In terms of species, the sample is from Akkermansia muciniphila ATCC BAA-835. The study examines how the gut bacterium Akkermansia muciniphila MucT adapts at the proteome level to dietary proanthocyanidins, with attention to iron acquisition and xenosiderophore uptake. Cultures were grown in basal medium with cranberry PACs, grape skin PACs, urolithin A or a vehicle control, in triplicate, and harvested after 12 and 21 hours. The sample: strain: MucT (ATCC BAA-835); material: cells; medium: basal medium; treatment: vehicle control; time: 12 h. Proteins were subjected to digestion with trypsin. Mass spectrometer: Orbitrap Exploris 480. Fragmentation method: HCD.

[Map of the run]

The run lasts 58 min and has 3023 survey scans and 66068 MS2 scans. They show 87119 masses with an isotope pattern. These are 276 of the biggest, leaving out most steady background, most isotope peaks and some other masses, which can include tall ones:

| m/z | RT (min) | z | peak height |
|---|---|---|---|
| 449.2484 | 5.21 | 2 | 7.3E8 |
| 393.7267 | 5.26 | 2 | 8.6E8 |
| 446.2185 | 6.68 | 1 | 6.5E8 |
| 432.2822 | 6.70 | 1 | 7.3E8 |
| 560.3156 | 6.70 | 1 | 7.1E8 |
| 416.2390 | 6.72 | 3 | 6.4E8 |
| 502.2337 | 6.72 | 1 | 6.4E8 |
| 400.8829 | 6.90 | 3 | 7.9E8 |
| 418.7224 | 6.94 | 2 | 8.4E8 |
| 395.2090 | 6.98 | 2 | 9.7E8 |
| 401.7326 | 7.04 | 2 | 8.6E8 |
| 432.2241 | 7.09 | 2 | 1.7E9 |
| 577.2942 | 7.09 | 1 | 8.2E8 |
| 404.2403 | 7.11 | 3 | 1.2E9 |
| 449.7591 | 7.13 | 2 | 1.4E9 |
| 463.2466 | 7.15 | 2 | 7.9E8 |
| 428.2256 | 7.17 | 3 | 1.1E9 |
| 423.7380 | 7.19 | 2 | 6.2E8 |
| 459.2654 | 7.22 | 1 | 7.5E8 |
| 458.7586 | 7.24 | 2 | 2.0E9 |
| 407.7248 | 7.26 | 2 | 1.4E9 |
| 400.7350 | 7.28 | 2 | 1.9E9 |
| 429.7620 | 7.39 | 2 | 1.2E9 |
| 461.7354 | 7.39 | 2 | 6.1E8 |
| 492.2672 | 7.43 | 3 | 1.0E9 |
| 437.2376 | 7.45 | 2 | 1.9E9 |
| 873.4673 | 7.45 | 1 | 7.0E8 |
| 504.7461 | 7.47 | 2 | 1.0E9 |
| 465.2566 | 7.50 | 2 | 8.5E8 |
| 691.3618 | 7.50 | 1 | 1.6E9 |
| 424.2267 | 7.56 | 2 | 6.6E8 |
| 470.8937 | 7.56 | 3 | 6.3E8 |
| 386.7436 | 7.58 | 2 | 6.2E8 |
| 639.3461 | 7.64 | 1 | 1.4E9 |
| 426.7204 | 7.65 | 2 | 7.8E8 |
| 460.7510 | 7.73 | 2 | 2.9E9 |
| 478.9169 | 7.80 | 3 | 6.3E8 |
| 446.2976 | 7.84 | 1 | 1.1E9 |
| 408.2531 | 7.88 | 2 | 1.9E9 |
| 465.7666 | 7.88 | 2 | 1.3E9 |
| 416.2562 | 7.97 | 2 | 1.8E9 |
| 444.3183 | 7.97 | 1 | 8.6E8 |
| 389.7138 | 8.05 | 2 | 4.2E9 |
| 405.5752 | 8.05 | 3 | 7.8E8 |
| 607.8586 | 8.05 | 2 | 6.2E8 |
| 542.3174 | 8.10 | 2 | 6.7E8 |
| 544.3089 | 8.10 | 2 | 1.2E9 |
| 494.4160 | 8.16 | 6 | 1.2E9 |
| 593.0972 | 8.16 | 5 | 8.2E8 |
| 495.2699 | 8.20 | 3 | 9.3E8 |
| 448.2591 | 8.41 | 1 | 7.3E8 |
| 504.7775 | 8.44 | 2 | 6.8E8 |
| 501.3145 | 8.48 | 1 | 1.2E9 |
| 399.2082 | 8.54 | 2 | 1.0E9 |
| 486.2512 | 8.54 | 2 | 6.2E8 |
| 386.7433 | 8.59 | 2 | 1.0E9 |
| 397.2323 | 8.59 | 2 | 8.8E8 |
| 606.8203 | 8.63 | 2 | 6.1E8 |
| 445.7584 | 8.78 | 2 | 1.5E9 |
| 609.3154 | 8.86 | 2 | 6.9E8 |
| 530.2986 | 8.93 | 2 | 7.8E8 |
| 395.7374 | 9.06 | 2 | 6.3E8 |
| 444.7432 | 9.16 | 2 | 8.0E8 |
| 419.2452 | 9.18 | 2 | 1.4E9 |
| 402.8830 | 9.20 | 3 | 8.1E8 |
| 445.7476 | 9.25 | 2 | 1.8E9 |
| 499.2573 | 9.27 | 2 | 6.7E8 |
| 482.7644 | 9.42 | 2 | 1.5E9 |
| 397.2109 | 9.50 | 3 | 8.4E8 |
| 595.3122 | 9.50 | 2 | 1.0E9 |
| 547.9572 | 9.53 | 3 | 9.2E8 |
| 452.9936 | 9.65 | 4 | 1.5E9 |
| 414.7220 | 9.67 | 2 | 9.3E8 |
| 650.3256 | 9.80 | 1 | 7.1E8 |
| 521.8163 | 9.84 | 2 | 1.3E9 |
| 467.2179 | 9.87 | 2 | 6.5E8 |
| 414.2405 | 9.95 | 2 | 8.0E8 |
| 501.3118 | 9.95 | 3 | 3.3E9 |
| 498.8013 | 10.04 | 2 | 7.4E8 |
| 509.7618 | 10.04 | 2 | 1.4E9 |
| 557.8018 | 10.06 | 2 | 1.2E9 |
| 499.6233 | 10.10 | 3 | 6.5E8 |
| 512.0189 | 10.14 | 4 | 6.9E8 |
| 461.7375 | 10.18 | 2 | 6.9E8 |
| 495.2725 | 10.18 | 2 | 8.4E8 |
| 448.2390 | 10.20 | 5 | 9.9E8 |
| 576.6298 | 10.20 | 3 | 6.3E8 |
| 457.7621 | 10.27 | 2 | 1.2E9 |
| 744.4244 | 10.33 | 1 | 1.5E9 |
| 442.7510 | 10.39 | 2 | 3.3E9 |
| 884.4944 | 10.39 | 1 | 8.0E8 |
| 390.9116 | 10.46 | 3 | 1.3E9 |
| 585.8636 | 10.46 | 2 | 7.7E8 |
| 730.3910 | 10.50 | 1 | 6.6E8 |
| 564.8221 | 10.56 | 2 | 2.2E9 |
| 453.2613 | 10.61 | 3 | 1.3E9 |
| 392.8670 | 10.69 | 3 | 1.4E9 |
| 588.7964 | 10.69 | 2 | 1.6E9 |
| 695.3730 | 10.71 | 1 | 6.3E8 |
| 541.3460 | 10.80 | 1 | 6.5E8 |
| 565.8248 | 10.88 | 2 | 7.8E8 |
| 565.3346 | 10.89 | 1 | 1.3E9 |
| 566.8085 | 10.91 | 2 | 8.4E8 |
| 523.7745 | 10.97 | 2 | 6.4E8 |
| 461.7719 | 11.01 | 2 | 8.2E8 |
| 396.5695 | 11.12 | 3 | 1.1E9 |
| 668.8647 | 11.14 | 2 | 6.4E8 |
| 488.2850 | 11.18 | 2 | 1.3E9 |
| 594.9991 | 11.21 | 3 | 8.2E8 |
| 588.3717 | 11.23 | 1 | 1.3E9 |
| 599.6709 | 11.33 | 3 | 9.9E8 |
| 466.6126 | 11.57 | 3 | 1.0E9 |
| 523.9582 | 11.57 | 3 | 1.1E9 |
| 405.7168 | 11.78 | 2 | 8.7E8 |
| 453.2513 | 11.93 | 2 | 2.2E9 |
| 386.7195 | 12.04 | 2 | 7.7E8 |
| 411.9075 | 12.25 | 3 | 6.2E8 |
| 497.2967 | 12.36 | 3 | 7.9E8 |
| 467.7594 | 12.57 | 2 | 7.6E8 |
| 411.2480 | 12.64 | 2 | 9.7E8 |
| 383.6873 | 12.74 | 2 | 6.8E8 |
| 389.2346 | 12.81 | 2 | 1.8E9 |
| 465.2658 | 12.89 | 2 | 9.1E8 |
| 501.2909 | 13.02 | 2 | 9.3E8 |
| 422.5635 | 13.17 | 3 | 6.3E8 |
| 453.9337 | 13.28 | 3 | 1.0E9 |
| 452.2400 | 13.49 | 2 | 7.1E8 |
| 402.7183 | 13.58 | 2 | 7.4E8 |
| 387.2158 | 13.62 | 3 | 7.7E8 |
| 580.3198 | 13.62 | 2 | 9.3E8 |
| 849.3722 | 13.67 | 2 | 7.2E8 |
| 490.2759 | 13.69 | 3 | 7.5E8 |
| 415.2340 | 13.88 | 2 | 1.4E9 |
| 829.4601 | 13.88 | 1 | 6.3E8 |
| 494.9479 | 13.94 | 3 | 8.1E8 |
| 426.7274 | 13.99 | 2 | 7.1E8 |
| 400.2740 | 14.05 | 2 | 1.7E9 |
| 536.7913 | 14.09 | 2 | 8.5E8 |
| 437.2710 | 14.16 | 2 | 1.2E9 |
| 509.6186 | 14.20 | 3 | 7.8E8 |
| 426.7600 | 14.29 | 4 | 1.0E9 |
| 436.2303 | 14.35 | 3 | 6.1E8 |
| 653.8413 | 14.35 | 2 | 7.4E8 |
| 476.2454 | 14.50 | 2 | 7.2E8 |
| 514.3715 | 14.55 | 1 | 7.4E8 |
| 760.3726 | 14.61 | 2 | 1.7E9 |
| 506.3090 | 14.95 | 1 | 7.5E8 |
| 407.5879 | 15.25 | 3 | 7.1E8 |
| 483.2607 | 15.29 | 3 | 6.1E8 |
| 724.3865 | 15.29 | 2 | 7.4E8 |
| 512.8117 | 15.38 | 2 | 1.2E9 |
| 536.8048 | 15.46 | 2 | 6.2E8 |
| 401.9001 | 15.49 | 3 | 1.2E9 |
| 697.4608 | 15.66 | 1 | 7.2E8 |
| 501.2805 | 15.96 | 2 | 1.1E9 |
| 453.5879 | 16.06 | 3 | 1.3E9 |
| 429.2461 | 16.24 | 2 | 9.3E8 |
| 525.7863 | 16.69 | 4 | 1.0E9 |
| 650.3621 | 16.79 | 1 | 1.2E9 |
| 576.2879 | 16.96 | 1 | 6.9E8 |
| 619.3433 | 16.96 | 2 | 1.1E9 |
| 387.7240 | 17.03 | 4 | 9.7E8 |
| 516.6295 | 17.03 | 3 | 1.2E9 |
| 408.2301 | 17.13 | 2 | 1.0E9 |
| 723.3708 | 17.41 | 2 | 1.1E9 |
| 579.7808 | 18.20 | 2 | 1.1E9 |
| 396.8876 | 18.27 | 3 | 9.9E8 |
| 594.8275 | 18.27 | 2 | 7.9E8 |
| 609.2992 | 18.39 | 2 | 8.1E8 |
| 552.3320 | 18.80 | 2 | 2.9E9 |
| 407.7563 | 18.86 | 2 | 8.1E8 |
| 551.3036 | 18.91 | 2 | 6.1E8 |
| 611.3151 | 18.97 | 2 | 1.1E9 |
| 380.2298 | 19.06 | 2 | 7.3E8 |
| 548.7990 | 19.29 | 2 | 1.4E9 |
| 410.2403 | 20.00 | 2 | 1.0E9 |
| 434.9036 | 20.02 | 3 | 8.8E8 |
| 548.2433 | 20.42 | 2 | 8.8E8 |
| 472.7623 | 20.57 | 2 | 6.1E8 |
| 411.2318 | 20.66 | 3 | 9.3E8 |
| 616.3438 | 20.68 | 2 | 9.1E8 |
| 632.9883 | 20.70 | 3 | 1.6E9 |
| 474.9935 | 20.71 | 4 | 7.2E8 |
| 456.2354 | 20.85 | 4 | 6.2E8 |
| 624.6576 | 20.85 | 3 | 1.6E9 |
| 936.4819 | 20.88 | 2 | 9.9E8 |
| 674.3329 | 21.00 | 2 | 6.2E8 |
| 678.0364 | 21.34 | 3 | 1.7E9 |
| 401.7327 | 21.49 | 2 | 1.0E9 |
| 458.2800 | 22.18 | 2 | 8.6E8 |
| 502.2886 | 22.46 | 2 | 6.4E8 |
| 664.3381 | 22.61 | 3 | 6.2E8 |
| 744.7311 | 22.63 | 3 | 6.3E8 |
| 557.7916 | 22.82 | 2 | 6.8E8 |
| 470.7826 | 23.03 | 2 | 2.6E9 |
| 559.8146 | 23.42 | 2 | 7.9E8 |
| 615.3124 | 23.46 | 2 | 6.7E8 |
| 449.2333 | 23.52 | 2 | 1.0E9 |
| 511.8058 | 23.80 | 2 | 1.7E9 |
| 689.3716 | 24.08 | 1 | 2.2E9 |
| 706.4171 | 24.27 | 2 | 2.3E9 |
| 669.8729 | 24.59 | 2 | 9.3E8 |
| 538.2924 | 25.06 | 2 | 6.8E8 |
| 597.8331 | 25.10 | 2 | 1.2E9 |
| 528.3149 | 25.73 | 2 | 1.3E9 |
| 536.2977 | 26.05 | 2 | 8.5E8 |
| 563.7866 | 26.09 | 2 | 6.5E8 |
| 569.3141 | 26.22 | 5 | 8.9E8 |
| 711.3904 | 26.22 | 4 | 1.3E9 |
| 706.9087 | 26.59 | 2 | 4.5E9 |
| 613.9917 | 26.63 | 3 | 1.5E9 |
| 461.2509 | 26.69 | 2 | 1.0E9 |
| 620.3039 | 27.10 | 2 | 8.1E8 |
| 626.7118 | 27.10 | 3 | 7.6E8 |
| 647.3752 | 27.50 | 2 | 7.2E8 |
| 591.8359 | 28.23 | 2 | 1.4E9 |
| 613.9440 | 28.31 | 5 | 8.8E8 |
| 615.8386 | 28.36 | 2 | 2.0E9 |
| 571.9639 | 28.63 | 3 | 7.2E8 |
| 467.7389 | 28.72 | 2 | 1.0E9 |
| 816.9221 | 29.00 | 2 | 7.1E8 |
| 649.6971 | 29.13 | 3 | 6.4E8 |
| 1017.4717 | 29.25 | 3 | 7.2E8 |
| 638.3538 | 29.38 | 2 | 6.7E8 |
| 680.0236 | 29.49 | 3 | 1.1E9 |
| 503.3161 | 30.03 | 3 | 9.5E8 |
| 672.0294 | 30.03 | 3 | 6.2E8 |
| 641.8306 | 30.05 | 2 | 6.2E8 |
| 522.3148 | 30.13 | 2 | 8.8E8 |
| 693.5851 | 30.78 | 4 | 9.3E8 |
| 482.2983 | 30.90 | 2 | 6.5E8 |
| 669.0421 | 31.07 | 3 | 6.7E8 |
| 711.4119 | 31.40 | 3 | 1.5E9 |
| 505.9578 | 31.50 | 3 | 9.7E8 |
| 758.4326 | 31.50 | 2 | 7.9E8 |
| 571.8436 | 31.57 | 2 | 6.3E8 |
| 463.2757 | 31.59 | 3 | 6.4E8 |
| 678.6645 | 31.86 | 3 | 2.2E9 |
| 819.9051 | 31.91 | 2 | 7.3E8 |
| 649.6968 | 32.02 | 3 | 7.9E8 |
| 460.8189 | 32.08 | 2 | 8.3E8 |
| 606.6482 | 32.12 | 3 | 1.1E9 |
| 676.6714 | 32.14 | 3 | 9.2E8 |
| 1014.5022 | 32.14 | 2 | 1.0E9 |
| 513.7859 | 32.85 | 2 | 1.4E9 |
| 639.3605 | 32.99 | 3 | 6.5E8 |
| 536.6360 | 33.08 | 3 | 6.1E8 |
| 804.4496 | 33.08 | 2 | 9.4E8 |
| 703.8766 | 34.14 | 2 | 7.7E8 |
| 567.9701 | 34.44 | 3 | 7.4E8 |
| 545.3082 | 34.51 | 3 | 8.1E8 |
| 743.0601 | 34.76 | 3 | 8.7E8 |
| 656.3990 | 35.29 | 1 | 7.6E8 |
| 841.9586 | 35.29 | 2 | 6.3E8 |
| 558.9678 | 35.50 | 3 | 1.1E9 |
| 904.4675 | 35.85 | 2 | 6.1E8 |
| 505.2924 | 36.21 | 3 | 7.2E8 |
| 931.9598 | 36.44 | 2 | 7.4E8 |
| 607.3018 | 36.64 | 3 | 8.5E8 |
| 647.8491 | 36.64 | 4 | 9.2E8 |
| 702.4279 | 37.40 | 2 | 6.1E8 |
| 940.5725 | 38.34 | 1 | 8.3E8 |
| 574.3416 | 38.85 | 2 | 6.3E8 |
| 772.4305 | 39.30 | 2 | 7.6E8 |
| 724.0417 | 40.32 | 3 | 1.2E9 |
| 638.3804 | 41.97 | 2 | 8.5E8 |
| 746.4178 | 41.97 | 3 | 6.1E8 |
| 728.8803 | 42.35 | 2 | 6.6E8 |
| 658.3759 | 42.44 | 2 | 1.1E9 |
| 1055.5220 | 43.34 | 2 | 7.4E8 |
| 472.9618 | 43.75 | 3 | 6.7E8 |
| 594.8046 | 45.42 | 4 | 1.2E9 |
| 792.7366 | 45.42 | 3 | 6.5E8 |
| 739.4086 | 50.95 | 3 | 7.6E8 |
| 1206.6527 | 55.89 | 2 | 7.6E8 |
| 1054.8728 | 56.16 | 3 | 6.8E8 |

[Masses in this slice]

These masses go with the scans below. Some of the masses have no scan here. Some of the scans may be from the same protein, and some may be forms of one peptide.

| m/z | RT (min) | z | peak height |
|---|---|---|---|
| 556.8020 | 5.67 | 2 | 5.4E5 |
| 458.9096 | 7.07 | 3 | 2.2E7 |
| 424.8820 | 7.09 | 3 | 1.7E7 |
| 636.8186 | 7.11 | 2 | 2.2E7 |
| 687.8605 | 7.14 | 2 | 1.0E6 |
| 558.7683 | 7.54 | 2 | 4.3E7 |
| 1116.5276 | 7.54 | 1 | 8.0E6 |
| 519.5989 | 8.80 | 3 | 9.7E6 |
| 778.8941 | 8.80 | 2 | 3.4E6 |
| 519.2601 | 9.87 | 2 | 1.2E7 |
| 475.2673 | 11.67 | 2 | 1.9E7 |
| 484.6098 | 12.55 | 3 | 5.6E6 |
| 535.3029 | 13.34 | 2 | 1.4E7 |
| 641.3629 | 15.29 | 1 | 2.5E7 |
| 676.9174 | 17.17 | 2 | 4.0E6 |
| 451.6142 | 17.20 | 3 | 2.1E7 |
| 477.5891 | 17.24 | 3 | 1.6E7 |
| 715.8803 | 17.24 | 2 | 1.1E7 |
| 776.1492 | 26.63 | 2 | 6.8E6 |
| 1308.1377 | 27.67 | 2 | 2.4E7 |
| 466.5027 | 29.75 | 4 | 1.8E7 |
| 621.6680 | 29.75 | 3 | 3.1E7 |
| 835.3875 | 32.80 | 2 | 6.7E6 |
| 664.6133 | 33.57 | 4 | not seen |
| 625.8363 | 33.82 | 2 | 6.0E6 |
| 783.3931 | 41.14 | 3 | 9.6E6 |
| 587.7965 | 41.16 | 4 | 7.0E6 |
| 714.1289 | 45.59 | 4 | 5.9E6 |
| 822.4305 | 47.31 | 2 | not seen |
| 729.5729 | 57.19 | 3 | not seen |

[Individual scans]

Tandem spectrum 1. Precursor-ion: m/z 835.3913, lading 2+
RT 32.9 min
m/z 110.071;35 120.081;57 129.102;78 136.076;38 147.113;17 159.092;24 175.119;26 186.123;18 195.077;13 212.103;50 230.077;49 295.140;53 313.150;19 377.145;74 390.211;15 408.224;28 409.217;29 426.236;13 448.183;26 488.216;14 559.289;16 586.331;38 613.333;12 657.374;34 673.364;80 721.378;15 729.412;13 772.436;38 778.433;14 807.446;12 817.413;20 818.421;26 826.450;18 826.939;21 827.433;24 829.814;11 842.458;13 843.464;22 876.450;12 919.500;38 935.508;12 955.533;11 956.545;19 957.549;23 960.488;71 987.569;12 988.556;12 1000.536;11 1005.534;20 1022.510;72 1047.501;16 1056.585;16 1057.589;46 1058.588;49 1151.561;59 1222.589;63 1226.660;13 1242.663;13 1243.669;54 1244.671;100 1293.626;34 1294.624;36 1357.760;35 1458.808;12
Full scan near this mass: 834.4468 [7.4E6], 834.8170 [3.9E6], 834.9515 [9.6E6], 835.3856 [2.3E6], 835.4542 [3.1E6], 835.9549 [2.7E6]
Explained peaks: 175.119 -> y1 +R | 586.331 -> y5 | 673.364 -> y6 +S | 772.436 -> y7 +V | 919.500 -> y8 +F | 1022.510 -> y9 +C | 1151.561 -> y10 +E | 1222.589 -> y11 +A | 1293.626 -> y12 +A | 230.077 -> b2 +ND | 377.145 -> b3 +F | 448.183 -> b4 +A | 120.081 -> Imm-F | 1294.624 -> y12 isotope
Candidates:
1) NDFAAECFVSPNTVR (confidence 99%)
Apparently also in the isolation window: NPTLWTLNAPHLYK (2+), giving 147.113 -> y1 | 212.103 -> b2 | 313.150 -> b3 | 426.236 -> b4 | 657.374 -> y5 | 826.450 -> b7 | 842.458 -> y7 | 955.533 -> y8 | 1056.585 -> y9 | 1242.663 -> y10

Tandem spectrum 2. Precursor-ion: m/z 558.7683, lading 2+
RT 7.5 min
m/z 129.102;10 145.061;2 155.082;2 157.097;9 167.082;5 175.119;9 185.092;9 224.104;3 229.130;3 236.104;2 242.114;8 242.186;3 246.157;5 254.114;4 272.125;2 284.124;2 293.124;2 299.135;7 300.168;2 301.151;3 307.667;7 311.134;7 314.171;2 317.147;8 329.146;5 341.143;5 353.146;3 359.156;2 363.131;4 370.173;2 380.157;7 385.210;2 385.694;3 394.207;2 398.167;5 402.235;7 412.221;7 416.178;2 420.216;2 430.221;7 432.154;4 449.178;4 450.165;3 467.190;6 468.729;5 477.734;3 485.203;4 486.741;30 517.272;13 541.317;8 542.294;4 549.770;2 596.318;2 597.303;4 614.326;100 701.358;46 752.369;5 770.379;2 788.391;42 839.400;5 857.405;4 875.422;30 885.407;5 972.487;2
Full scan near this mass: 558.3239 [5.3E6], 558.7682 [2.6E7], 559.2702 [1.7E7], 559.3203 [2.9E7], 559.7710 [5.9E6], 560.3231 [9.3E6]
Explained peaks: 175.119 -> y1 +R | 246.157 -> y2 +A | 420.216 -> y4 +SS | 517.272 -> y5 +P | 614.326 -> y6 +P | 307.667 -> y6(2+) | 701.358 -> y7 +S | 788.391 -> y8 +S | 875.422 -> y9 +S | 486.741 -> y10(2+) +P | 145.061 -> b2 +SG | 242.114 -> b3 +P | 329.146 -> b4 +S | 416.178 -> b5 +S | 229.130 -> y2-NH3 | 596.318 -> y6-H2O | 597.303 -> y6-NH3 | 770.379 -> y8-H2O | 385.694 -> y8-H2O(2+) | 857.405 -> y9-H2O | 477.734 -> y10-H2O(2+) | 224.104 -> b3-H2O | 311.134 -> b4-H2O | 398.167 -> b5-H2O | 485.203 -> b6-H2O | 301.151 -> a4 | 155.082 -> int GP | 157.097 -> int PS-CO | 167.082 -> int PS-H2O | 185.092 -> int PS | 254.114 -> int PSS-H2O | 272.125 -> int PSS | 359.156 -> int PSSS
Candidates:
1) SGPSSSPPSSAR (confidence 99%)

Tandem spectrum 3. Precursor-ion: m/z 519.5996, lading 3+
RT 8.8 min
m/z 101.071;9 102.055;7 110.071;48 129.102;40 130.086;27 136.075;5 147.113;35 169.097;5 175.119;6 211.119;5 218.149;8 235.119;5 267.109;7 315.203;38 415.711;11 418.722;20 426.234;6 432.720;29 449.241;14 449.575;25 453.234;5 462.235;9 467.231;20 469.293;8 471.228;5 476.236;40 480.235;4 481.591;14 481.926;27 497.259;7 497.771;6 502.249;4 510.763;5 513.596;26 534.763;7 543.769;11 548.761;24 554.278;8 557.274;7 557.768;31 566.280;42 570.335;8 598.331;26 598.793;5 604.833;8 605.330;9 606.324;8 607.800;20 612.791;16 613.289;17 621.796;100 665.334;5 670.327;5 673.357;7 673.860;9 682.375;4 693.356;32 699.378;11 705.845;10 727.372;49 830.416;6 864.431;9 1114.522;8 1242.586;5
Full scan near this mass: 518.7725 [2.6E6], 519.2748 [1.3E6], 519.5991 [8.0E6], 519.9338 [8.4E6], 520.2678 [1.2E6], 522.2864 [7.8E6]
Explained peaks: 147.113 -> y1 +K | 218.149 -> y2 +A | 315.203 -> y3 +P | 606.324 -> y5 +YQ | 693.356 -> y6 +S | 830.416 -> y7 +H | 415.711 -> y7(2+) | 480.235 -> y8(2+) +E | 469.293 -> b4 | 598.331 -> b5 +E | 727.372 -> b6 +E | 864.431 -> b7 +H | 432.720 -> b7(2+) | 476.236 -> b8(2+) +S | 1114.522 -> b9 +Y | 557.768 -> b9(2+) | 1242.586 -> b10 +Q | 621.796 -> b10(2+) | 670.327 -> b11(2+) +P | 705.845 -> b12(2+) +A | 129.102 -> y1-H2O | 130.086 -> y1-NH3 | 426.234 -> y4-NH3 | 471.228 -> y8-H2O(2+) | 211.119 -> b2-NH3 | 467.231 -> b8-H2O(2+) | 548.761 -> b9-H2O(2+) | 612.791 -> b10-H2O(2+) | 613.289 -> b10-NH3(2+) | 570.335 -> a5 | 699.378 -> a6 | 513.596 -> precursor-H2O(3+) | 169.097 -> int PA | 267.109 -> int EH | 101.071 -> Imm-Q | 102.055 -> Imm-E | 110.071 -> Imm-H | 136.075 -> Imm-Y
Candidates:
1) ARLQEEHSYQPAK (confidence 99%)

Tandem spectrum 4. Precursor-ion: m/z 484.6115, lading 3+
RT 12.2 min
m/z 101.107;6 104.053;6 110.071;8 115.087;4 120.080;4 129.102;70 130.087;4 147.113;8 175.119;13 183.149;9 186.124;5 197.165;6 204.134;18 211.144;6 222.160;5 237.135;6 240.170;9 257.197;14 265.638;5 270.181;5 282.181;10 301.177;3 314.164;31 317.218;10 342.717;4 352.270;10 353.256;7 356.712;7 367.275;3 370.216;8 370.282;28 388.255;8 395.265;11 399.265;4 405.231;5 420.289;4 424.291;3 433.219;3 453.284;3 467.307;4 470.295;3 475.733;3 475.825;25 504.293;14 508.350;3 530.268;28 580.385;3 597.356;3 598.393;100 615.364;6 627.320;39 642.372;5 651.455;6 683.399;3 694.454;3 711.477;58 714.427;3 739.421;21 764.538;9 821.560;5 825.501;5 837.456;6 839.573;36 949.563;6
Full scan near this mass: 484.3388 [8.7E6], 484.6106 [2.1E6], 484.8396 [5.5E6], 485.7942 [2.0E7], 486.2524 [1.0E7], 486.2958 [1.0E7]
Explained peaks: 175.119 -> y1 +R | 433.219 -> y4 +NGS | 530.268 -> y5 +P | 265.638 -> y5(2+) | 627.320 -> y6 +P | 314.164 -> y6(2+) | 837.456 -> y8 +PI | 615.364 -> b5 | 356.712 -> b6(2+) +P | 825.501 -> b7 +I | 597.356 -> b5-H2O | 101.107 -> Imm-K | 104.053 -> Imm-M
Candidates:
1) MKNKIPIPPNGSR (confidence 99%)

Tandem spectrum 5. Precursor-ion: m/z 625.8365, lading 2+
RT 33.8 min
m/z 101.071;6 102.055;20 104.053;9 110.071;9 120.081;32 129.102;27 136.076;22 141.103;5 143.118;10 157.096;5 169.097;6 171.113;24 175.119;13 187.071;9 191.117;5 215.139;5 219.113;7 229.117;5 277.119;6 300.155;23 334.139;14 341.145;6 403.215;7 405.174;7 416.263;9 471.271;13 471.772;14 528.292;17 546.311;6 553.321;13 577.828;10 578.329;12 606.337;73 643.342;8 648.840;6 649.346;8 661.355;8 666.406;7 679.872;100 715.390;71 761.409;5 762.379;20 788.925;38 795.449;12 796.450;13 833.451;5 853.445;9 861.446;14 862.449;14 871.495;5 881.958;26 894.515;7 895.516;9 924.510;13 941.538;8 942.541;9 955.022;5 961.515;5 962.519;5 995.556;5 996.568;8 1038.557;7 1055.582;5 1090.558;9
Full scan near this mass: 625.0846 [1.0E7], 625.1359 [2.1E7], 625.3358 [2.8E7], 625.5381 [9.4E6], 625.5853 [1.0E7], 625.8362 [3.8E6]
Explained peaks: -
Candidates: no reliable match

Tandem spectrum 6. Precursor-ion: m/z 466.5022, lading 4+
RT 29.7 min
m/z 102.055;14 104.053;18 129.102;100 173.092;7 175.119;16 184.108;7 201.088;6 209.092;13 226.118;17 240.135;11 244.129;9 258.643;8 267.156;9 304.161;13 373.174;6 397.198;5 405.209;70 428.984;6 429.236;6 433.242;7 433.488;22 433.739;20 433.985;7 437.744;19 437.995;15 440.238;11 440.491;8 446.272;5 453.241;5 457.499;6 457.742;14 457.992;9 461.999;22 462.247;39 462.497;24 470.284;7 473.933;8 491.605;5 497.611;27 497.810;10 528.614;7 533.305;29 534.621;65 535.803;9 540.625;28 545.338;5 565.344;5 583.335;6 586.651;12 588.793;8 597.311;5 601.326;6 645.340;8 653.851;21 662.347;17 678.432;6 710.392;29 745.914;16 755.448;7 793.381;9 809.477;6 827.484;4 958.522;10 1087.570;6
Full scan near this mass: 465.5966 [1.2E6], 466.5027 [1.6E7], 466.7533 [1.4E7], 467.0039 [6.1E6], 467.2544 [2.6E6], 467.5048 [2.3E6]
Explained peaks: 175.119 -> y1 +R | 304.161 -> y2 +E | 405.209 -> y3 +T | 533.305 -> y4 +K | 267.156 -> y4(2+) | 662.347 -> y5 +E | 793.381 -> y6 +M | 397.198 -> y6(2+) | 597.311 -> y9(2+) +RLM | 653.851 -> y10(2+) +I | 710.392 -> y11(2+) +L | 473.933 -> y11(3+) | 745.914 -> y12(2+) +A | 497.611 -> y12(3+) | 540.625 -> y13(3+) +E | 437.744 -> y14(4+) +K | 244.129 -> b2 +DK | 373.174 -> b3 +E | 470.284 -> b8(2+) | 535.803 -> b9(2+) +M | 601.326 -> b10(2+) +M | 258.643 -> y4-NH3(2+) | 588.793 -> y9-NH3(2+) | 645.340 -> y10-NH3(2+) | 226.118 -> b2-H2O | 461.999 -> precursor-H2O(4+) | 462.247 -> precursor-NH3(4+) | 173.092 -> int EA-CO | 201.088 -> int EA | 102.055 -> Imm-E | 104.053 -> Imm-M | 437.995 -> y14(4+) isotope | 462.497 -> precursor-NH3(4+) isotope
Candidates:
1) DKEALIRLMMEKTER (confidence 98%)

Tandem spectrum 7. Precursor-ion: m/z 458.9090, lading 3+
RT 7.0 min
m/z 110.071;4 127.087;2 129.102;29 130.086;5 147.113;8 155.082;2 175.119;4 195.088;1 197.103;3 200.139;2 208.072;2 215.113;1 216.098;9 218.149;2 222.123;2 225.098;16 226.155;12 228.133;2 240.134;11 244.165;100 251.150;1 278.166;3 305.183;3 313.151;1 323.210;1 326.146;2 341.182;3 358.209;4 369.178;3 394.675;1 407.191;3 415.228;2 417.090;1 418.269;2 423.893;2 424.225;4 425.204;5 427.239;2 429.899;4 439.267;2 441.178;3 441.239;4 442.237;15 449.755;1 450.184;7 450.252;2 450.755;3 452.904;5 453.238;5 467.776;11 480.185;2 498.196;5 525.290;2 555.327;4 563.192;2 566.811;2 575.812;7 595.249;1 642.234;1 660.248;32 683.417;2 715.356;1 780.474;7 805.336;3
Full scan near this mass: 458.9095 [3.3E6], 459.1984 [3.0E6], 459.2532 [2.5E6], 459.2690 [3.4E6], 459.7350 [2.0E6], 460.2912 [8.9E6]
Explained peaks: 147.113 -> y1 +K | 218.149 -> y2 +A | 305.183 -> y3 +S | 418.269 -> y4 +L | 555.327 -> y5 +H | 278.166 -> y5(2+) | 683.417 -> y6 +K | 780.474 -> y7 +P | 439.267 -> y8(2+) +P | 467.776 -> y9(2+) +G | 525.290 -> y10(2+) +D | 575.812 -> y11(2+) +T | 429.899 -> y12(3+) +H | 225.098 -> b2 +SH | 326.146 -> b3 +T | 441.178 -> b4 +D | 498.196 -> b5 +G | 595.249 -> b6 +P | 129.102 -> y1-H2O | 130.086 -> y1-NH3 | 200.139 -> y2-H2O | 566.811 -> y11-H2O(2+) | 480.185 -> b5-H2O | 197.103 -> a2 | 452.904 -> precursor-H2O(3+) | 453.238 -> precursor-NH3(3+) | 323.210 -> int PPK | 110.071 -> Imm-H
Candidates:
1) SHTDGPPKHLSAK (confidence 99%)

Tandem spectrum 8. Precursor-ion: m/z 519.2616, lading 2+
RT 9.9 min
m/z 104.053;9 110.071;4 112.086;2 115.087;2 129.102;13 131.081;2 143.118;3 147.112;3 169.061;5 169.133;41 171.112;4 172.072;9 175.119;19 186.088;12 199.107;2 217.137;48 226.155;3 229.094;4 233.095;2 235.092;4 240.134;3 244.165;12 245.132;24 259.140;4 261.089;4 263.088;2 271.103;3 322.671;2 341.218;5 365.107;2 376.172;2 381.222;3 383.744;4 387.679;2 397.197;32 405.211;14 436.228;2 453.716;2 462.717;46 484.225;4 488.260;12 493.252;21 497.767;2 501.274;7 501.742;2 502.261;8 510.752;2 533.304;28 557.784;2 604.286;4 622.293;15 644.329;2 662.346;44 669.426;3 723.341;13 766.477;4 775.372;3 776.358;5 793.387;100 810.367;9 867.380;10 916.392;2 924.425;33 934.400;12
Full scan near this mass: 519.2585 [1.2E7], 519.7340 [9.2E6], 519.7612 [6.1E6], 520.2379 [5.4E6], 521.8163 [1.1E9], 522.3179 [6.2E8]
Compared with scan 6, the neutral mass is about 825.47 Da lighter. Shared peaks include scan 6's y1, y3, y4, y5, y6 and y6(2+).
Explained peaks: 175.119 -> y1 +R | 405.211 -> y3 +TE | 533.304 -> y4 +K | 662.346 -> y5 +E | 793.387 -> y6 +M | 397.197 -> y6(2+) | 924.425 -> y7 +M | 462.717 -> y7(2+) | 245.132 -> b2 +LM | 376.172 -> b3 +M | 322.671 -> y5-H2O(2+) | 775.372 -> y6-H2O | 776.358 -> y6-NH3 | 453.716 -> y7-H2O(2+) | 217.137 -> a2 | 233.095 -> int ME-CO | 235.092 -> int MM-CO | 261.089 -> int ME | 263.088 -> int MM | 104.053 -> Imm-M | 112.086 -> Imm-R-NH3
Candidates:
1) LMMEKTER (confidence 99%)

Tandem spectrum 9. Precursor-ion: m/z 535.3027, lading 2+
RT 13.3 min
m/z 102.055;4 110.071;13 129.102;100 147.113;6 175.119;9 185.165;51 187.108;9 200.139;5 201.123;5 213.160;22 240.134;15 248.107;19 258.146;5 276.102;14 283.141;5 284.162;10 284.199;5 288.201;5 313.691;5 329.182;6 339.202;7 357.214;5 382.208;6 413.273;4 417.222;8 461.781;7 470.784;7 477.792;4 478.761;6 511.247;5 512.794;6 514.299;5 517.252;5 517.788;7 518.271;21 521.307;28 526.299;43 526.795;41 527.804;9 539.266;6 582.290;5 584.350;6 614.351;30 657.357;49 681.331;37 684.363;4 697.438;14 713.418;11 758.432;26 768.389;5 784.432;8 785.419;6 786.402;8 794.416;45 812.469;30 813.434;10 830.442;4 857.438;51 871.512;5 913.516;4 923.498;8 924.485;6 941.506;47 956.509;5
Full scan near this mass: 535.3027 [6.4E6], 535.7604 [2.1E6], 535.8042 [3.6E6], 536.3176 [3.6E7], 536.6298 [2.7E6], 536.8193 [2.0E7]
Explained peaks: 147.113 -> y1 +K | 657.357 -> y6 | 329.182 -> y6(2+) | 786.402 -> y7 +E | 857.438 -> y8 +A | 956.509 -> y9 +V | 478.761 -> y9(2+) | 213.160 -> b2 +LV | 284.199 -> b3 +A | 923.498 -> b9 | 129.102 -> y1-H2O | 258.146 -> y2-H2O | 357.214 -> y3-H2O | 768.389 -> y7-H2O | 185.165 -> a2 | 526.299 -> precursor-H2O(2+) | 526.795 -> precursor-NH3(2+) | 283.141 -> int PAN | 382.208 -> int PANV | 102.055 -> Imm-E
Candidates:
1) LVAEPANVEK (confidence 90%)

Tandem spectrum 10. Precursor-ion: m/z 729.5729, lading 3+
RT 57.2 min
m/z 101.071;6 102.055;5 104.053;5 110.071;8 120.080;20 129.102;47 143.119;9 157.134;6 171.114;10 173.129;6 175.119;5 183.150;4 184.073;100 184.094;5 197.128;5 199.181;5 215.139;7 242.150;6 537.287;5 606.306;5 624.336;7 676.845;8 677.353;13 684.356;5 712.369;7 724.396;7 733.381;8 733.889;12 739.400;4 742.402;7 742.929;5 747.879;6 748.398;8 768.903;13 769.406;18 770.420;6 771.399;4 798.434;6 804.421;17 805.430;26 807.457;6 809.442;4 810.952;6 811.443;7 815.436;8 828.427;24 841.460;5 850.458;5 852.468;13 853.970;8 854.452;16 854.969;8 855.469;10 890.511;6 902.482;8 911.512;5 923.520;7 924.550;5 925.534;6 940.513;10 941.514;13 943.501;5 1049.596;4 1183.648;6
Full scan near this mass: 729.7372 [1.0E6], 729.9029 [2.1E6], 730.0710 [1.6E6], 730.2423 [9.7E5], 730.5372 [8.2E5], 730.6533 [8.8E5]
Explained peaks: -
Candidates: unassigned

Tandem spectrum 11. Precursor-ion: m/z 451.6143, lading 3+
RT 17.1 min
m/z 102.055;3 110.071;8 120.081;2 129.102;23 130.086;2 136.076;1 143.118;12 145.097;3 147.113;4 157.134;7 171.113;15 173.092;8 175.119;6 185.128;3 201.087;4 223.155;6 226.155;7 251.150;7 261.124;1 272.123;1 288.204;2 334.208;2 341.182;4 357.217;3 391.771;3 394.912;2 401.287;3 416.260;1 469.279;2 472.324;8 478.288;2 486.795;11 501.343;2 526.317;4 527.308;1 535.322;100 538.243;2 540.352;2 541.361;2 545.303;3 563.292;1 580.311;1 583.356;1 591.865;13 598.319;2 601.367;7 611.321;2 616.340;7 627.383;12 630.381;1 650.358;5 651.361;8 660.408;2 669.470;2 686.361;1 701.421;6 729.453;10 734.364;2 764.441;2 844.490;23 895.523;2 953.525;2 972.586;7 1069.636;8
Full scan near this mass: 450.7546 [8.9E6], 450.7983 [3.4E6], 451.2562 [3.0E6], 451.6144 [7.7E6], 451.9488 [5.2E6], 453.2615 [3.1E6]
Explained peaks: 175.119 -> y1 +R | 288.204 -> y2 +I | 401.287 -> y3 +L | 472.324 -> y4 +A | 601.367 -> y5 +E | 844.490 -> y7 +DK | 972.586 -> y8 +K | 486.795 -> y8(2+) | 1069.636 -> y9 +P | 535.322 -> y9(2+) | 357.217 -> y9(3+) | 591.865 -> y10(2+) +I | 394.912 -> y10(3+) | 627.383 -> y11(2+) +A | 171.113 -> b2 +VA | 583.356 -> y5-H2O | 526.317 -> y9-H2O(2+) | 143.118 -> a2 | 157.134 -> int AI-CO | 173.092 -> int EA-CO | 185.128 -> int AI | 201.087 -> int EA | 226.155 -> int PK | 341.182 -> int PKD | 469.279 -> int PKDK | 598.319 -> int PKDKE | 102.055 -> Imm-E
Candidates:
1) VAIPKDKEALIR (confidence 99%)

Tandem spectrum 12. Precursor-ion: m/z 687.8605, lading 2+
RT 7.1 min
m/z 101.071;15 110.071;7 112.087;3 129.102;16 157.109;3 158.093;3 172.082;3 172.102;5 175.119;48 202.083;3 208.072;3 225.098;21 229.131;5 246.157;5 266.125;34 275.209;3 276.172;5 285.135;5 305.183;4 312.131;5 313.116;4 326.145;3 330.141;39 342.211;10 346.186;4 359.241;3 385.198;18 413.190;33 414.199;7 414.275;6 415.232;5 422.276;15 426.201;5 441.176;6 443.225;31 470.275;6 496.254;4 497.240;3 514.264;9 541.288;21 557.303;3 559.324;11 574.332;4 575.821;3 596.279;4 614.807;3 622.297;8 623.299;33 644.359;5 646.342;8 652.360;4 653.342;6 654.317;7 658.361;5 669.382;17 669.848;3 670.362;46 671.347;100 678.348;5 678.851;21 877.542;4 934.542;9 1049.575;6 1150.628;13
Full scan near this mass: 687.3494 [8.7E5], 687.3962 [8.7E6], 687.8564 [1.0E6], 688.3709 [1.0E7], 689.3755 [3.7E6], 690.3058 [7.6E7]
Same neutral mass as scan 7, in a different charge state and at about the same time. Recurring here: that scan's b2, b3, b4, y3 and y11(2+).
Explained peaks: 305.183 -> y3 +SAK | 342.211 -> y6(2+) +KHL | 877.542 -> y8 +PP | 934.542 -> y9 +G | 1049.575 -> y10 +D | 1150.628 -> y11 +T | 575.821 -> y11(2+) | 225.098 -> b2 +SH | 326.145 -> b3 +T | 441.176 -> b4 +D | 614.807 -> b12(2+) | 129.102 -> y1-H2O | 678.851 -> precursor-H2O(2+) | 110.071 -> Imm-H
Candidates:
1) SHTDGPPKHLSAK (confidence 90%)

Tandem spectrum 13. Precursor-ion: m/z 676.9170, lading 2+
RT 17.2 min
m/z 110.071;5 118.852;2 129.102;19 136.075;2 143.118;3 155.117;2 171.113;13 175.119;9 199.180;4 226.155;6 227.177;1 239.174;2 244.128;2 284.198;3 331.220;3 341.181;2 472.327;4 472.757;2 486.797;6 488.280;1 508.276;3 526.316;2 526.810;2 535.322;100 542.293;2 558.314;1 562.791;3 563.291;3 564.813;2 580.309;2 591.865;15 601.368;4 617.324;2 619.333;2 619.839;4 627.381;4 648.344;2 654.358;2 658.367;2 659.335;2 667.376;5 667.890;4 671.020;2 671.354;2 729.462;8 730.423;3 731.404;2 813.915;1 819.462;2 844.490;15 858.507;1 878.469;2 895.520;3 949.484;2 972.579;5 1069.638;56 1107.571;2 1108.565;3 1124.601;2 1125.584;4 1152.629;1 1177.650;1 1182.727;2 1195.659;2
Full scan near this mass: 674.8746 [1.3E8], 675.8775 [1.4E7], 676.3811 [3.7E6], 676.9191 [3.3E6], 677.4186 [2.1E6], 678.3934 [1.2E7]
Same neutral mass as scan 11, in a different charge state and at about the same time. Recurring here: scan 11's y5, y7, y8, y8(2+), y9, y9(2+), y10(2+) and y11(2+).
Explained peaks: 175.119 -> y1 +R | 472.327 -> y4 +ALI | 601.368 -> y5 +E | 729.462 -> y6 +K | 844.490 -> y7 +D | 972.579 -> y8 +K | 486.797 -> y8(2+) | 1069.638 -> y9 +P | 535.322 -> y9(2+) | 1182.727 -> y10 +I | 591.865 -> y10(2+) | 627.381 -> y11(2+) +A | 171.113 -> b2 +VA | 284.198 -> b3 +I | 526.316 -> y9-H2O(2+) | 526.810 -> y9-NH3(2+) | 143.118 -> a2 | 199.180 -> int LI-CO | 226.155 -> int PK | 227.177 -> int LI | 244.128 -> int KD | 341.181 -> int PKD
Candidates:
1) VAIPKDKEALIR (confidence 99%)

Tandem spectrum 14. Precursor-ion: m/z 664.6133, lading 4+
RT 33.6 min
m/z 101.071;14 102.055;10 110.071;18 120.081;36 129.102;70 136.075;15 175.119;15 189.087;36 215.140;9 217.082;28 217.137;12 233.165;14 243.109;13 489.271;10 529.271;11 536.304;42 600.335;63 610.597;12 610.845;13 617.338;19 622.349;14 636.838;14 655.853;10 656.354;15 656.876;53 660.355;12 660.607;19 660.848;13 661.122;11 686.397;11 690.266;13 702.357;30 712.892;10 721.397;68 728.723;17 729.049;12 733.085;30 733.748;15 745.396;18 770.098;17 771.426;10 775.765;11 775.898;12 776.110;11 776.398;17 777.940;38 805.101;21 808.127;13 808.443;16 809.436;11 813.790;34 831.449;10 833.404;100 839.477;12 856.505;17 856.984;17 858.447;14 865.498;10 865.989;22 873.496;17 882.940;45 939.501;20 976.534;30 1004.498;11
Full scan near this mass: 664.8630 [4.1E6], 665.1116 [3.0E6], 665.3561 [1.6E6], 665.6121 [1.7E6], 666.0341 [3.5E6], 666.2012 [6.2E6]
Explained peaks: 175.119 -> y1 +R | 489.271 -> y4 +NIS | 617.338 -> y5 +Q | 745.396 -> y6 +Q | 873.496 -> y7 +K | 622.349 -> y10(2+) +AWL | 686.397 -> y11(2+) +K | 856.505 -> y14(2+) +VQI | 733.085 -> y18(3+) | 775.765 -> y19(3+) +Q | 813.790 -> y20(3+) +N | 610.597 -> y20(4+) | 217.082 -> b2 +SE | 189.087 -> a2 | 660.355 -> precursor-NH3(4+) | 101.071 -> Imm-Q | 102.055 -> Imm-E | 610.845 -> y20(4+) isotope | 660.607 -> precursor-NH3(4+) isotope
Candidates:
1) SENQDELKVQIKAWLKQQNISR (confidence 99%)

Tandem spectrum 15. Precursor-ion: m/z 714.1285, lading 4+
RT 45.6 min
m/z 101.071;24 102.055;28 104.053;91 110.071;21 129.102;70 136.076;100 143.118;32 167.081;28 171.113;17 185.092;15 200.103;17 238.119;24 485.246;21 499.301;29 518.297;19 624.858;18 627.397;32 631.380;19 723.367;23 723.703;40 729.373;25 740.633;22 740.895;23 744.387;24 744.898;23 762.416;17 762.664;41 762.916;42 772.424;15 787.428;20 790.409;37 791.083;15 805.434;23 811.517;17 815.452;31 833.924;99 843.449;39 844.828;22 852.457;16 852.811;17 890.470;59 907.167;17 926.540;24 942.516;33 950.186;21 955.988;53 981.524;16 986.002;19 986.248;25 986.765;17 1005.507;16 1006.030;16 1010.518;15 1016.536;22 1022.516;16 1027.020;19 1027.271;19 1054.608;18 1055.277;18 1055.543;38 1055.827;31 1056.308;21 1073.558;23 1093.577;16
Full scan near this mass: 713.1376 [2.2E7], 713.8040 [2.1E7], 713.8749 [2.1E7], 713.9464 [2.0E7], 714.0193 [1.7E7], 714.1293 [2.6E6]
Explained peaks: 624.858 -> y10(2+) | 790.409 -> y13(2+) +SED | 833.924 -> y14(2+) +S | 890.470 -> y15(2+) +L | 955.988 -> y16(2+) +M | 1005.507 -> y17(2+) +V | 744.387 -> b6 | 843.449 -> b7 +V | 942.516 -> b8 +V | 1073.558 -> b9 +M | 1055.543 -> b9-H2O | 815.452 -> a7 | 102.055 -> Imm-E | 104.053 -> Imm-M | 136.076 -> Imm-Y
Candidates:
1) ANWKPFVVMLSSEDYKLIEEAARR as its M+1 isotope (confidence 90%)

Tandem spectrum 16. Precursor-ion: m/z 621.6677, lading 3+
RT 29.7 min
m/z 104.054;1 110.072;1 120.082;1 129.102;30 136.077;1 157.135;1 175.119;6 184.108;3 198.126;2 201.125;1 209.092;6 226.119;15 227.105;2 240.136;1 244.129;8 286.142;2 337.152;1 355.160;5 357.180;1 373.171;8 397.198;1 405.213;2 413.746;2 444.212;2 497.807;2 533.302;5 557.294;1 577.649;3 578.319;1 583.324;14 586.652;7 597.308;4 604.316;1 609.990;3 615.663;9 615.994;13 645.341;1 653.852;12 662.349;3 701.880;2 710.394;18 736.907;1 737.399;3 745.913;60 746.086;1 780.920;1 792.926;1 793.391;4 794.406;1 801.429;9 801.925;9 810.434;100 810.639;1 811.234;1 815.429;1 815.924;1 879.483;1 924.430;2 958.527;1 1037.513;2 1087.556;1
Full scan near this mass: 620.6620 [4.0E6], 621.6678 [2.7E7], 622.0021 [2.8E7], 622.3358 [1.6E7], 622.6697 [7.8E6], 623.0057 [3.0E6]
The same neutral mass as scan 6, at another charge and at about the same time. Shared peaks include scan 6's y4, y5, y6, y6(2+), y9(2+), y10(2+), y11(2+) and y12(2+).
Explained peaks: 175.119 -> y1 +R | 405.213 -> y3 +TE | 533.302 -> y4 +K | 662.349 -> y5 +E | 793.391 -> y6 +M | 397.198 -> y6(2+) | 924.430 -> y7 +M | 1037.513 -> y8 +L | 597.308 -> y9(2+) +R | 653.852 -> y10(2+) +I | 710.394 -> y11(2+) +L | 745.913 -> y12(2+) +A | 810.434 -> y13(2+) +E | 583.324 -> y14(3+) +K | 244.129 -> b2 +DK | 373.171 -> b3 +E | 444.212 -> b4 +A | 557.294 -> b5 +L | 413.746 -> b7(2+) +IR | 645.341 -> y10-NH3(2+) | 701.880 -> y11-NH3(2+) | 736.907 -> y12-H2O(2+) | 737.399 -> y12-NH3(2+) | 801.429 -> y13-H2O(2+) | 801.925 -> y13-NH3(2+) | 226.119 -> b2-H2O | 227.105 -> b2-NH3 | 355.160 -> b3-H2O | 615.663 -> precursor-H2O(3+) | 615.994 -> precursor-NH3(3+) | 104.054 -> Imm-M
Candidates:
1) DKEALIRLMMEKTER (confidence 99%)

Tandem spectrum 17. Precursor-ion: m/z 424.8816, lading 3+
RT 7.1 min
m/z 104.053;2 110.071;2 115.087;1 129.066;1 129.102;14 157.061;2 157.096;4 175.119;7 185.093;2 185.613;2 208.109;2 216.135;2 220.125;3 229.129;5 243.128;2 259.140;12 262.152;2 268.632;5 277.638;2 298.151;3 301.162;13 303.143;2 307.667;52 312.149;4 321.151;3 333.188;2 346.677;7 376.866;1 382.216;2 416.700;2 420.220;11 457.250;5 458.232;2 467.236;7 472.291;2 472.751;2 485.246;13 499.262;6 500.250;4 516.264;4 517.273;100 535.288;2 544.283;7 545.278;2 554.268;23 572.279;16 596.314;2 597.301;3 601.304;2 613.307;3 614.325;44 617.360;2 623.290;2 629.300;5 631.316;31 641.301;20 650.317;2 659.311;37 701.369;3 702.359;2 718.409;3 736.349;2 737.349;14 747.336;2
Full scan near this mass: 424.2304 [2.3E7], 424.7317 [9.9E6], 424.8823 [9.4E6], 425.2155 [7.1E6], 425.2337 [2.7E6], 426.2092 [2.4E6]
Against scan 2, the neutral mass is about 156.10 Da heavier. The peaks in common include that scan's y1, y4, y5, y6 and y6(2+). Shifted by that mass: that scan's b2 to 301.162 (b3 here), b4 to 485.246 (b5 here), b5 to 572.279 (b6 here).
Explained peaks: 175.119 -> y1 +R | 333.188 -> y3 +SA | 420.220 -> y4 +S | 517.273 -> y5 +P | 259.140 -> y5(2+) | 614.325 -> y6 +P | 307.667 -> y6(2+) | 301.162 -> b3 +RSG | 485.246 -> b5 +PS | 243.128 -> b5(2+) | 572.279 -> b6 +S | 659.311 -> b7 +S | 229.129 -> y2-NH3 | 499.262 -> y5-H2O | 500.250 -> y5-NH3 | 596.314 -> y6-H2O | 597.301 -> y6-NH3 | 467.236 -> b5-H2O | 554.268 -> b6-H2O | 277.638 -> b6-H2O(2+) | 641.301 -> b7-H2O | 321.151 -> b7-H2O(2+) | 457.250 -> a5 | 544.283 -> a6 | 631.316 -> a7 | 157.096 -> int PS-CO | 185.093 -> int PS
Candidates:
1) RSGPSSSPPSSAR (confidence 99%)

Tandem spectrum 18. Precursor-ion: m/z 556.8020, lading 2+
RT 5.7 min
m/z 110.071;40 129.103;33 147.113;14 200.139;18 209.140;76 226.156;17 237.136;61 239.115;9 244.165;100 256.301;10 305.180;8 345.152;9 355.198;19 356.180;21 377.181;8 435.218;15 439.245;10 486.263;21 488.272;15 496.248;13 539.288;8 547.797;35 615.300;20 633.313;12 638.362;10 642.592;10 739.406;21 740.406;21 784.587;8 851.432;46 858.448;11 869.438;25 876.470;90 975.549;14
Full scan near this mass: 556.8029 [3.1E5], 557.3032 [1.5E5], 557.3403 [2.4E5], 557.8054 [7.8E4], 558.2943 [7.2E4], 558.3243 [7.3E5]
Explained peaks: 147.113 -> y1 +K | 244.165 -> y2 +P | 638.362 -> y5 +HKE | 739.406 -> y6 +T | 876.470 -> y7 +H | 975.549 -> y8 +V | 488.272 -> y8(2+) | 237.136 -> b2 +HV | 740.406 -> b6 | 869.438 -> b7 +E | 435.218 -> b7(2+) | 129.103 -> y1-H2O | 226.156 -> y2-H2O | 355.198 -> y3-H2O | 858.448 -> y7-H2O | 356.180 -> b3-H2O | 851.432 -> b7-H2O | 209.140 -> a2 | 547.797 -> precursor-H2O(2+) | 239.115 -> int HT | 496.248 -> int THKE | 110.071 -> Imm-H
Candidates:
1) HVHTHKEPK (confidence 99%)

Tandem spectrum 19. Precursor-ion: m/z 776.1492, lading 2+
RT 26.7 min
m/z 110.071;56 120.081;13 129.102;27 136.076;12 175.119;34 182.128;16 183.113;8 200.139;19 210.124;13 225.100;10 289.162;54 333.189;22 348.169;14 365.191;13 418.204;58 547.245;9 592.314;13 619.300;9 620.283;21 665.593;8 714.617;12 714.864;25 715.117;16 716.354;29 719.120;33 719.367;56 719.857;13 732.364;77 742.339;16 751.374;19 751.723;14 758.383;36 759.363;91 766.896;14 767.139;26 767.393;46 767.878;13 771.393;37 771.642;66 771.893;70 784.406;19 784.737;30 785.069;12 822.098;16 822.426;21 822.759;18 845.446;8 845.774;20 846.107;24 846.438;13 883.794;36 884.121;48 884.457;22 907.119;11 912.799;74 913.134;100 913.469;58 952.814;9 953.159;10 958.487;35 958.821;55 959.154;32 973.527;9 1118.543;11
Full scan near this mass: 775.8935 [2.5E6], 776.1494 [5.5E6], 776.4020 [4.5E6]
Explained peaks: -
Candidates: not identified

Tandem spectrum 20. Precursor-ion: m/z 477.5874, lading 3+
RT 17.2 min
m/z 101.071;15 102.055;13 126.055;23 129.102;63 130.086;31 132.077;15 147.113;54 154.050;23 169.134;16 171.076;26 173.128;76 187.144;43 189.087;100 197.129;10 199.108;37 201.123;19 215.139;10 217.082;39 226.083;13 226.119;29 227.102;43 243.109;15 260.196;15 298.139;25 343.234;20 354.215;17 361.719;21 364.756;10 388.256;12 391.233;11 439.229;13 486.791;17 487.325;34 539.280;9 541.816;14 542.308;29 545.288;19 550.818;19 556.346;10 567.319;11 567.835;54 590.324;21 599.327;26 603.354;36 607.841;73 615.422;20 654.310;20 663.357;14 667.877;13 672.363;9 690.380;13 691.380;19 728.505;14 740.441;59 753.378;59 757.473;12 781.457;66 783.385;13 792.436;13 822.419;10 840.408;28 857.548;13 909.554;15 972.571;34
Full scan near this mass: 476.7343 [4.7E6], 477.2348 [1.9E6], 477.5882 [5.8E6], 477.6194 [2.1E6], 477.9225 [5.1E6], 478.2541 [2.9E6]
Explained peaks: 147.113 -> y1 +K | 260.196 -> y2 +I | 388.256 -> y3 +Q | 487.325 -> y4 +V | 615.422 -> y5 +K | 728.505 -> y6 +L | 364.756 -> y6(2+) | 857.548 -> y7 +E | 972.571 -> y8 +D | 486.791 -> y8(2+) | 550.818 -> y9(2+) +Q | 607.841 -> y10(2+) +N | 672.363 -> y11(2+) +E | 217.082 -> b2 +SE | 129.102 -> y1-H2O | 130.086 -> y1-NH3 | 541.816 -> y9-H2O(2+) | 542.308 -> y9-NH3(2+) | 599.327 -> y10-NH3(2+) | 663.357 -> y11-H2O(2+) | 189.087 -> a2 | 101.071 -> Imm-Q | 102.055 -> Imm-E
Candidates:
1) SENQDELKVQIK (confidence 99%)

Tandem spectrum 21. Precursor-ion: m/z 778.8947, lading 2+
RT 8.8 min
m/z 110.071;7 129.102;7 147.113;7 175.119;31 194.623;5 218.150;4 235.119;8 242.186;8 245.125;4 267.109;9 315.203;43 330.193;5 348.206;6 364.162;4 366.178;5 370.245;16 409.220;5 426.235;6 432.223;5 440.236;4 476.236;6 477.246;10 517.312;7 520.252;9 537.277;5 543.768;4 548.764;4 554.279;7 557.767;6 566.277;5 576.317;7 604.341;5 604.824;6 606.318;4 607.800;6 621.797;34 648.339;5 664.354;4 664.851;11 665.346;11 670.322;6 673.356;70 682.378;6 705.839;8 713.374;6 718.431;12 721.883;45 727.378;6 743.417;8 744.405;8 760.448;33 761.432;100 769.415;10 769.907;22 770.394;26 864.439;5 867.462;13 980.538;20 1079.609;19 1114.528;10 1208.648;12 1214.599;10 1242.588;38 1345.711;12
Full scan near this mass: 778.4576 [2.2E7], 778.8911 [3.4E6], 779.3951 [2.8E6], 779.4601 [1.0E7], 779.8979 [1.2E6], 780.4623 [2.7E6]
Same neutral mass as scan 3, at another charge and at about the same time. Recurring here: that scan's b9(2+), b10, b10(2+), b11(2+), b12(2+), y1, y2 and y3.
Explained peaks: 147.113 -> y1 +K | 218.150 -> y2 +A | 315.203 -> y3 +P | 727.378 -> b6 | 864.439 -> b7 +H | 476.236 -> b8(2+) +S | 1114.528 -> b9 +Y | 557.767 -> b9(2+) | 1242.588 -> b10 +Q | 621.797 -> b10(2+) | 670.322 -> b11(2+) +P | 705.839 -> b12(2+) +A | 129.102 -> y1-H2O | 426.235 -> y4-NH3 | 548.764 -> b9-H2O(2+) | 1214.599 -> a10 | 110.071 -> Imm-H
Candidates:
1) ARLQEEHSYQPAK (confidence 99%)
Apparently also in the isolation window: IPHEVLNAKNHQR (2+), giving 175.119 -> y1 | 348.206 -> b3 | 440.236 -> y3 | 477.246 -> b4 | 554.279 -> y4 | 576.317 -> b5 | 682.378 -> y5 | 980.538 -> y8 | 1079.609 -> y9 | 1208.648 -> y10 | 1345.711 -> y11

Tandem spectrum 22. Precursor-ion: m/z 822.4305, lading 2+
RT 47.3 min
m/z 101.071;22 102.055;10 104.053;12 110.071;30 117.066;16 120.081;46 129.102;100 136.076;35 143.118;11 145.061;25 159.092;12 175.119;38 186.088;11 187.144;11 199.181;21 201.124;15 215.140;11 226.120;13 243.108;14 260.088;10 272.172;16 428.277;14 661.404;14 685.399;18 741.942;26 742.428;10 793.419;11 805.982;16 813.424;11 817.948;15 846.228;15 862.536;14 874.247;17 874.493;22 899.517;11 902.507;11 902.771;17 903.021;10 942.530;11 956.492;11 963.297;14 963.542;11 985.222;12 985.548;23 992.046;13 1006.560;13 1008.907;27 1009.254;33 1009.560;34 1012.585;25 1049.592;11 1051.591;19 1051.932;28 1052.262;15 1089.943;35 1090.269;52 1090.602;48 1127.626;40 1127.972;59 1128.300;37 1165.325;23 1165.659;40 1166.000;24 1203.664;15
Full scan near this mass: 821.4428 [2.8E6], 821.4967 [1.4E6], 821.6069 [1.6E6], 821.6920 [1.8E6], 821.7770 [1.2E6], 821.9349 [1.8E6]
Explained peaks: -
Candidates: unknown

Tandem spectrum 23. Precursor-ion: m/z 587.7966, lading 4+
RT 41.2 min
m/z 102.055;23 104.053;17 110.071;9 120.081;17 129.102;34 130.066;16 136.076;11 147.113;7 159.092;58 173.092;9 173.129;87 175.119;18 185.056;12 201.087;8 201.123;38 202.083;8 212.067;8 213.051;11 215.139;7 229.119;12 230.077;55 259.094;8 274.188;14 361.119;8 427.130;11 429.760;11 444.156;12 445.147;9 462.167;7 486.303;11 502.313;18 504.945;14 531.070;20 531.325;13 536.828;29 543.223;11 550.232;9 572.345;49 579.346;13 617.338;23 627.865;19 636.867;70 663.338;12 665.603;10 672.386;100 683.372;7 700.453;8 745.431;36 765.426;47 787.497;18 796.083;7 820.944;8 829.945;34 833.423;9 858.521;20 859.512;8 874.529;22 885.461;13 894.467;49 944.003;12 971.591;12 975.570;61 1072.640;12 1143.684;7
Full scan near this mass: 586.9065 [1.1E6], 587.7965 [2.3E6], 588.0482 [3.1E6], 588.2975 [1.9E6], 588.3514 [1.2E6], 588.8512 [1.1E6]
Explained peaks: 175.119 -> y1 +R | 502.313 -> y4 +AQK | 617.338 -> y5 +D | 745.431 -> y6 +K | 858.521 -> y7 +I | 429.760 -> y7(2+) | 971.591 -> y8 +L | 486.303 -> y8(2+) | 1072.640 -> y9 +T | 536.828 -> y9(2+) | 1143.684 -> y10 +A | 572.345 -> y10(2+) | 636.867 -> y11(2+) +E | 672.386 -> y12(2+) +A | 765.426 -> y13(2+) +W | 829.945 -> y14(2+) +E | 894.467 -> y15(2+) +E | 944.003 -> y16(2+) +V | 230.077 -> b2 +DN | 361.119 -> b3 +M | 462.167 -> b4 +T | 627.865 -> y11-H2O(2+) | 820.944 -> y14-H2O(2+) | 885.461 -> y15-H2O(2+) | 212.067 -> b2-H2O | 213.051 -> b2-NH3 | 444.156 -> b4-H2O | 543.223 -> b5-H2O | 202.083 -> a2 | 173.092 -> int AT | 173.129 -> int TV-CO | 201.087 -> int AE | 201.123 -> int TV | 215.139 -> int TL | 229.119 -> int VE | 259.094 -> int EE | 102.055 -> Imm-E | 104.053 -> Imm-M | 159.092 -> Imm-W
Candidates:
1) DNMTVEEWAEATLIKDAQKR (confidence 99%)

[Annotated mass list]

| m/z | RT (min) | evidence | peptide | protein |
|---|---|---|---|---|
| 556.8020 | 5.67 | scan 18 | HVHTHKEPK | DUF4332 domain-containing protein (B2UMS8) |
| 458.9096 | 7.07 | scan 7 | SHTDGPPKHLSAK | DUF4332 domain-containing protein (B2UMS8) |
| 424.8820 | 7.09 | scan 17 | RSGPSSSPPSSAR | Uncharacterized protein (B2UPS1) |
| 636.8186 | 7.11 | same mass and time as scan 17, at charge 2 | RSGPSSSPPSSAR | Uncharacterized protein (B2UPS1) |
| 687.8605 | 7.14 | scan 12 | SHTDGPPKHLSAK | DUF4332 domain-containing protein (B2UMS8) |
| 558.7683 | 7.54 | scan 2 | SGPSSSPPSSAR | Uncharacterized protein (B2UPS1) |
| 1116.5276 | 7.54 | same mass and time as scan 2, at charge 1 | SGPSSSPPSSAR | Uncharacterized protein (B2UPS1) |
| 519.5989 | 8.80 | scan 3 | ARLQEEHSYQPAK | DUF4332 domain-containing protein (B2UMS8) |
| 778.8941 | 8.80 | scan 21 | ARLQEEHSYQPAK | DUF4332 domain-containing protein (B2UMS8) |
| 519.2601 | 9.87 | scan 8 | LMMEKTER | Uncharacterized protein (B2UPS1) |
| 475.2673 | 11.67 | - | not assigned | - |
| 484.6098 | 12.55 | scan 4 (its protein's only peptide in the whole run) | MKNKIPIPPNGSR | DUF1232 domain-containing protein (B2UN85) (rests on one peptide) |
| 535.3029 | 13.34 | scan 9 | LVAEPANVEK | TIGR03790 family protein (B2UM94) |
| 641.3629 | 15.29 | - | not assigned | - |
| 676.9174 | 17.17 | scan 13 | VAIPKDKEALIR | Uncharacterized protein (B2UPS1) |
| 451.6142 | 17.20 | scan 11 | VAIPKDKEALIR | Uncharacterized protein (B2UPS1) |
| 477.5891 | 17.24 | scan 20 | SENQDELKVQIK | Uncharacterized protein (B2UPS1) |
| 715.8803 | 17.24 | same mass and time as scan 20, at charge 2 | SENQDELKVQIK | Uncharacterized protein (B2UPS1) |
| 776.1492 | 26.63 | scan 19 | not assigned | - |
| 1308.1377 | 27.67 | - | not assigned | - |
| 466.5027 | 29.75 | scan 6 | DKEALIRLMMEKTER | Uncharacterized protein (B2UPS1) |
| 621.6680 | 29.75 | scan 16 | DKEALIRLMMEKTER | Uncharacterized protein (B2UPS1) |
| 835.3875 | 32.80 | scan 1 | NDFAAECFVSPNTVR | Uncharacterized protein (B2UPS1) |
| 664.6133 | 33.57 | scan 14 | SENQDELKVQIKAWLKQQNISR | Uncharacterized protein (B2UPS1) |
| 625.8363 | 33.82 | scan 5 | not assigned | - |
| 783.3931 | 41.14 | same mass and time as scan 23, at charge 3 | DNMTVEEWAEATLIKDAQKR | Uncharacterized protein (B2UPS1) |
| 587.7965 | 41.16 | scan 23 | DNMTVEEWAEATLIKDAQKR | Uncharacterized protein (B2UPS1) |
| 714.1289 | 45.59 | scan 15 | ANWKPFVVMLSSEDYKLIEEAARR as its M+1 isotope | Uncharacterized protein (B2UPS1) |
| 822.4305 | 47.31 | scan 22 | not assigned | - |
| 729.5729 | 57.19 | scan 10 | not assigned | - |

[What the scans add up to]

- Scans 1, 2, 6, 8, 11, 13, 14, 15, 16, 17, 20 and 23: 10 peptides of Uncharacterized protein (Amuc_2141, B2UPS1). These scans cover residues 2-38, 44-63, 73-116 and 145-157 of its 162 residues.
- Scans 3, 7, 12, 18 and 21: 3 peptides of DUF4332 domain-containing protein (Amuc_0292, B2UMS8). These scans cover residues 110-144 of its 280 residues.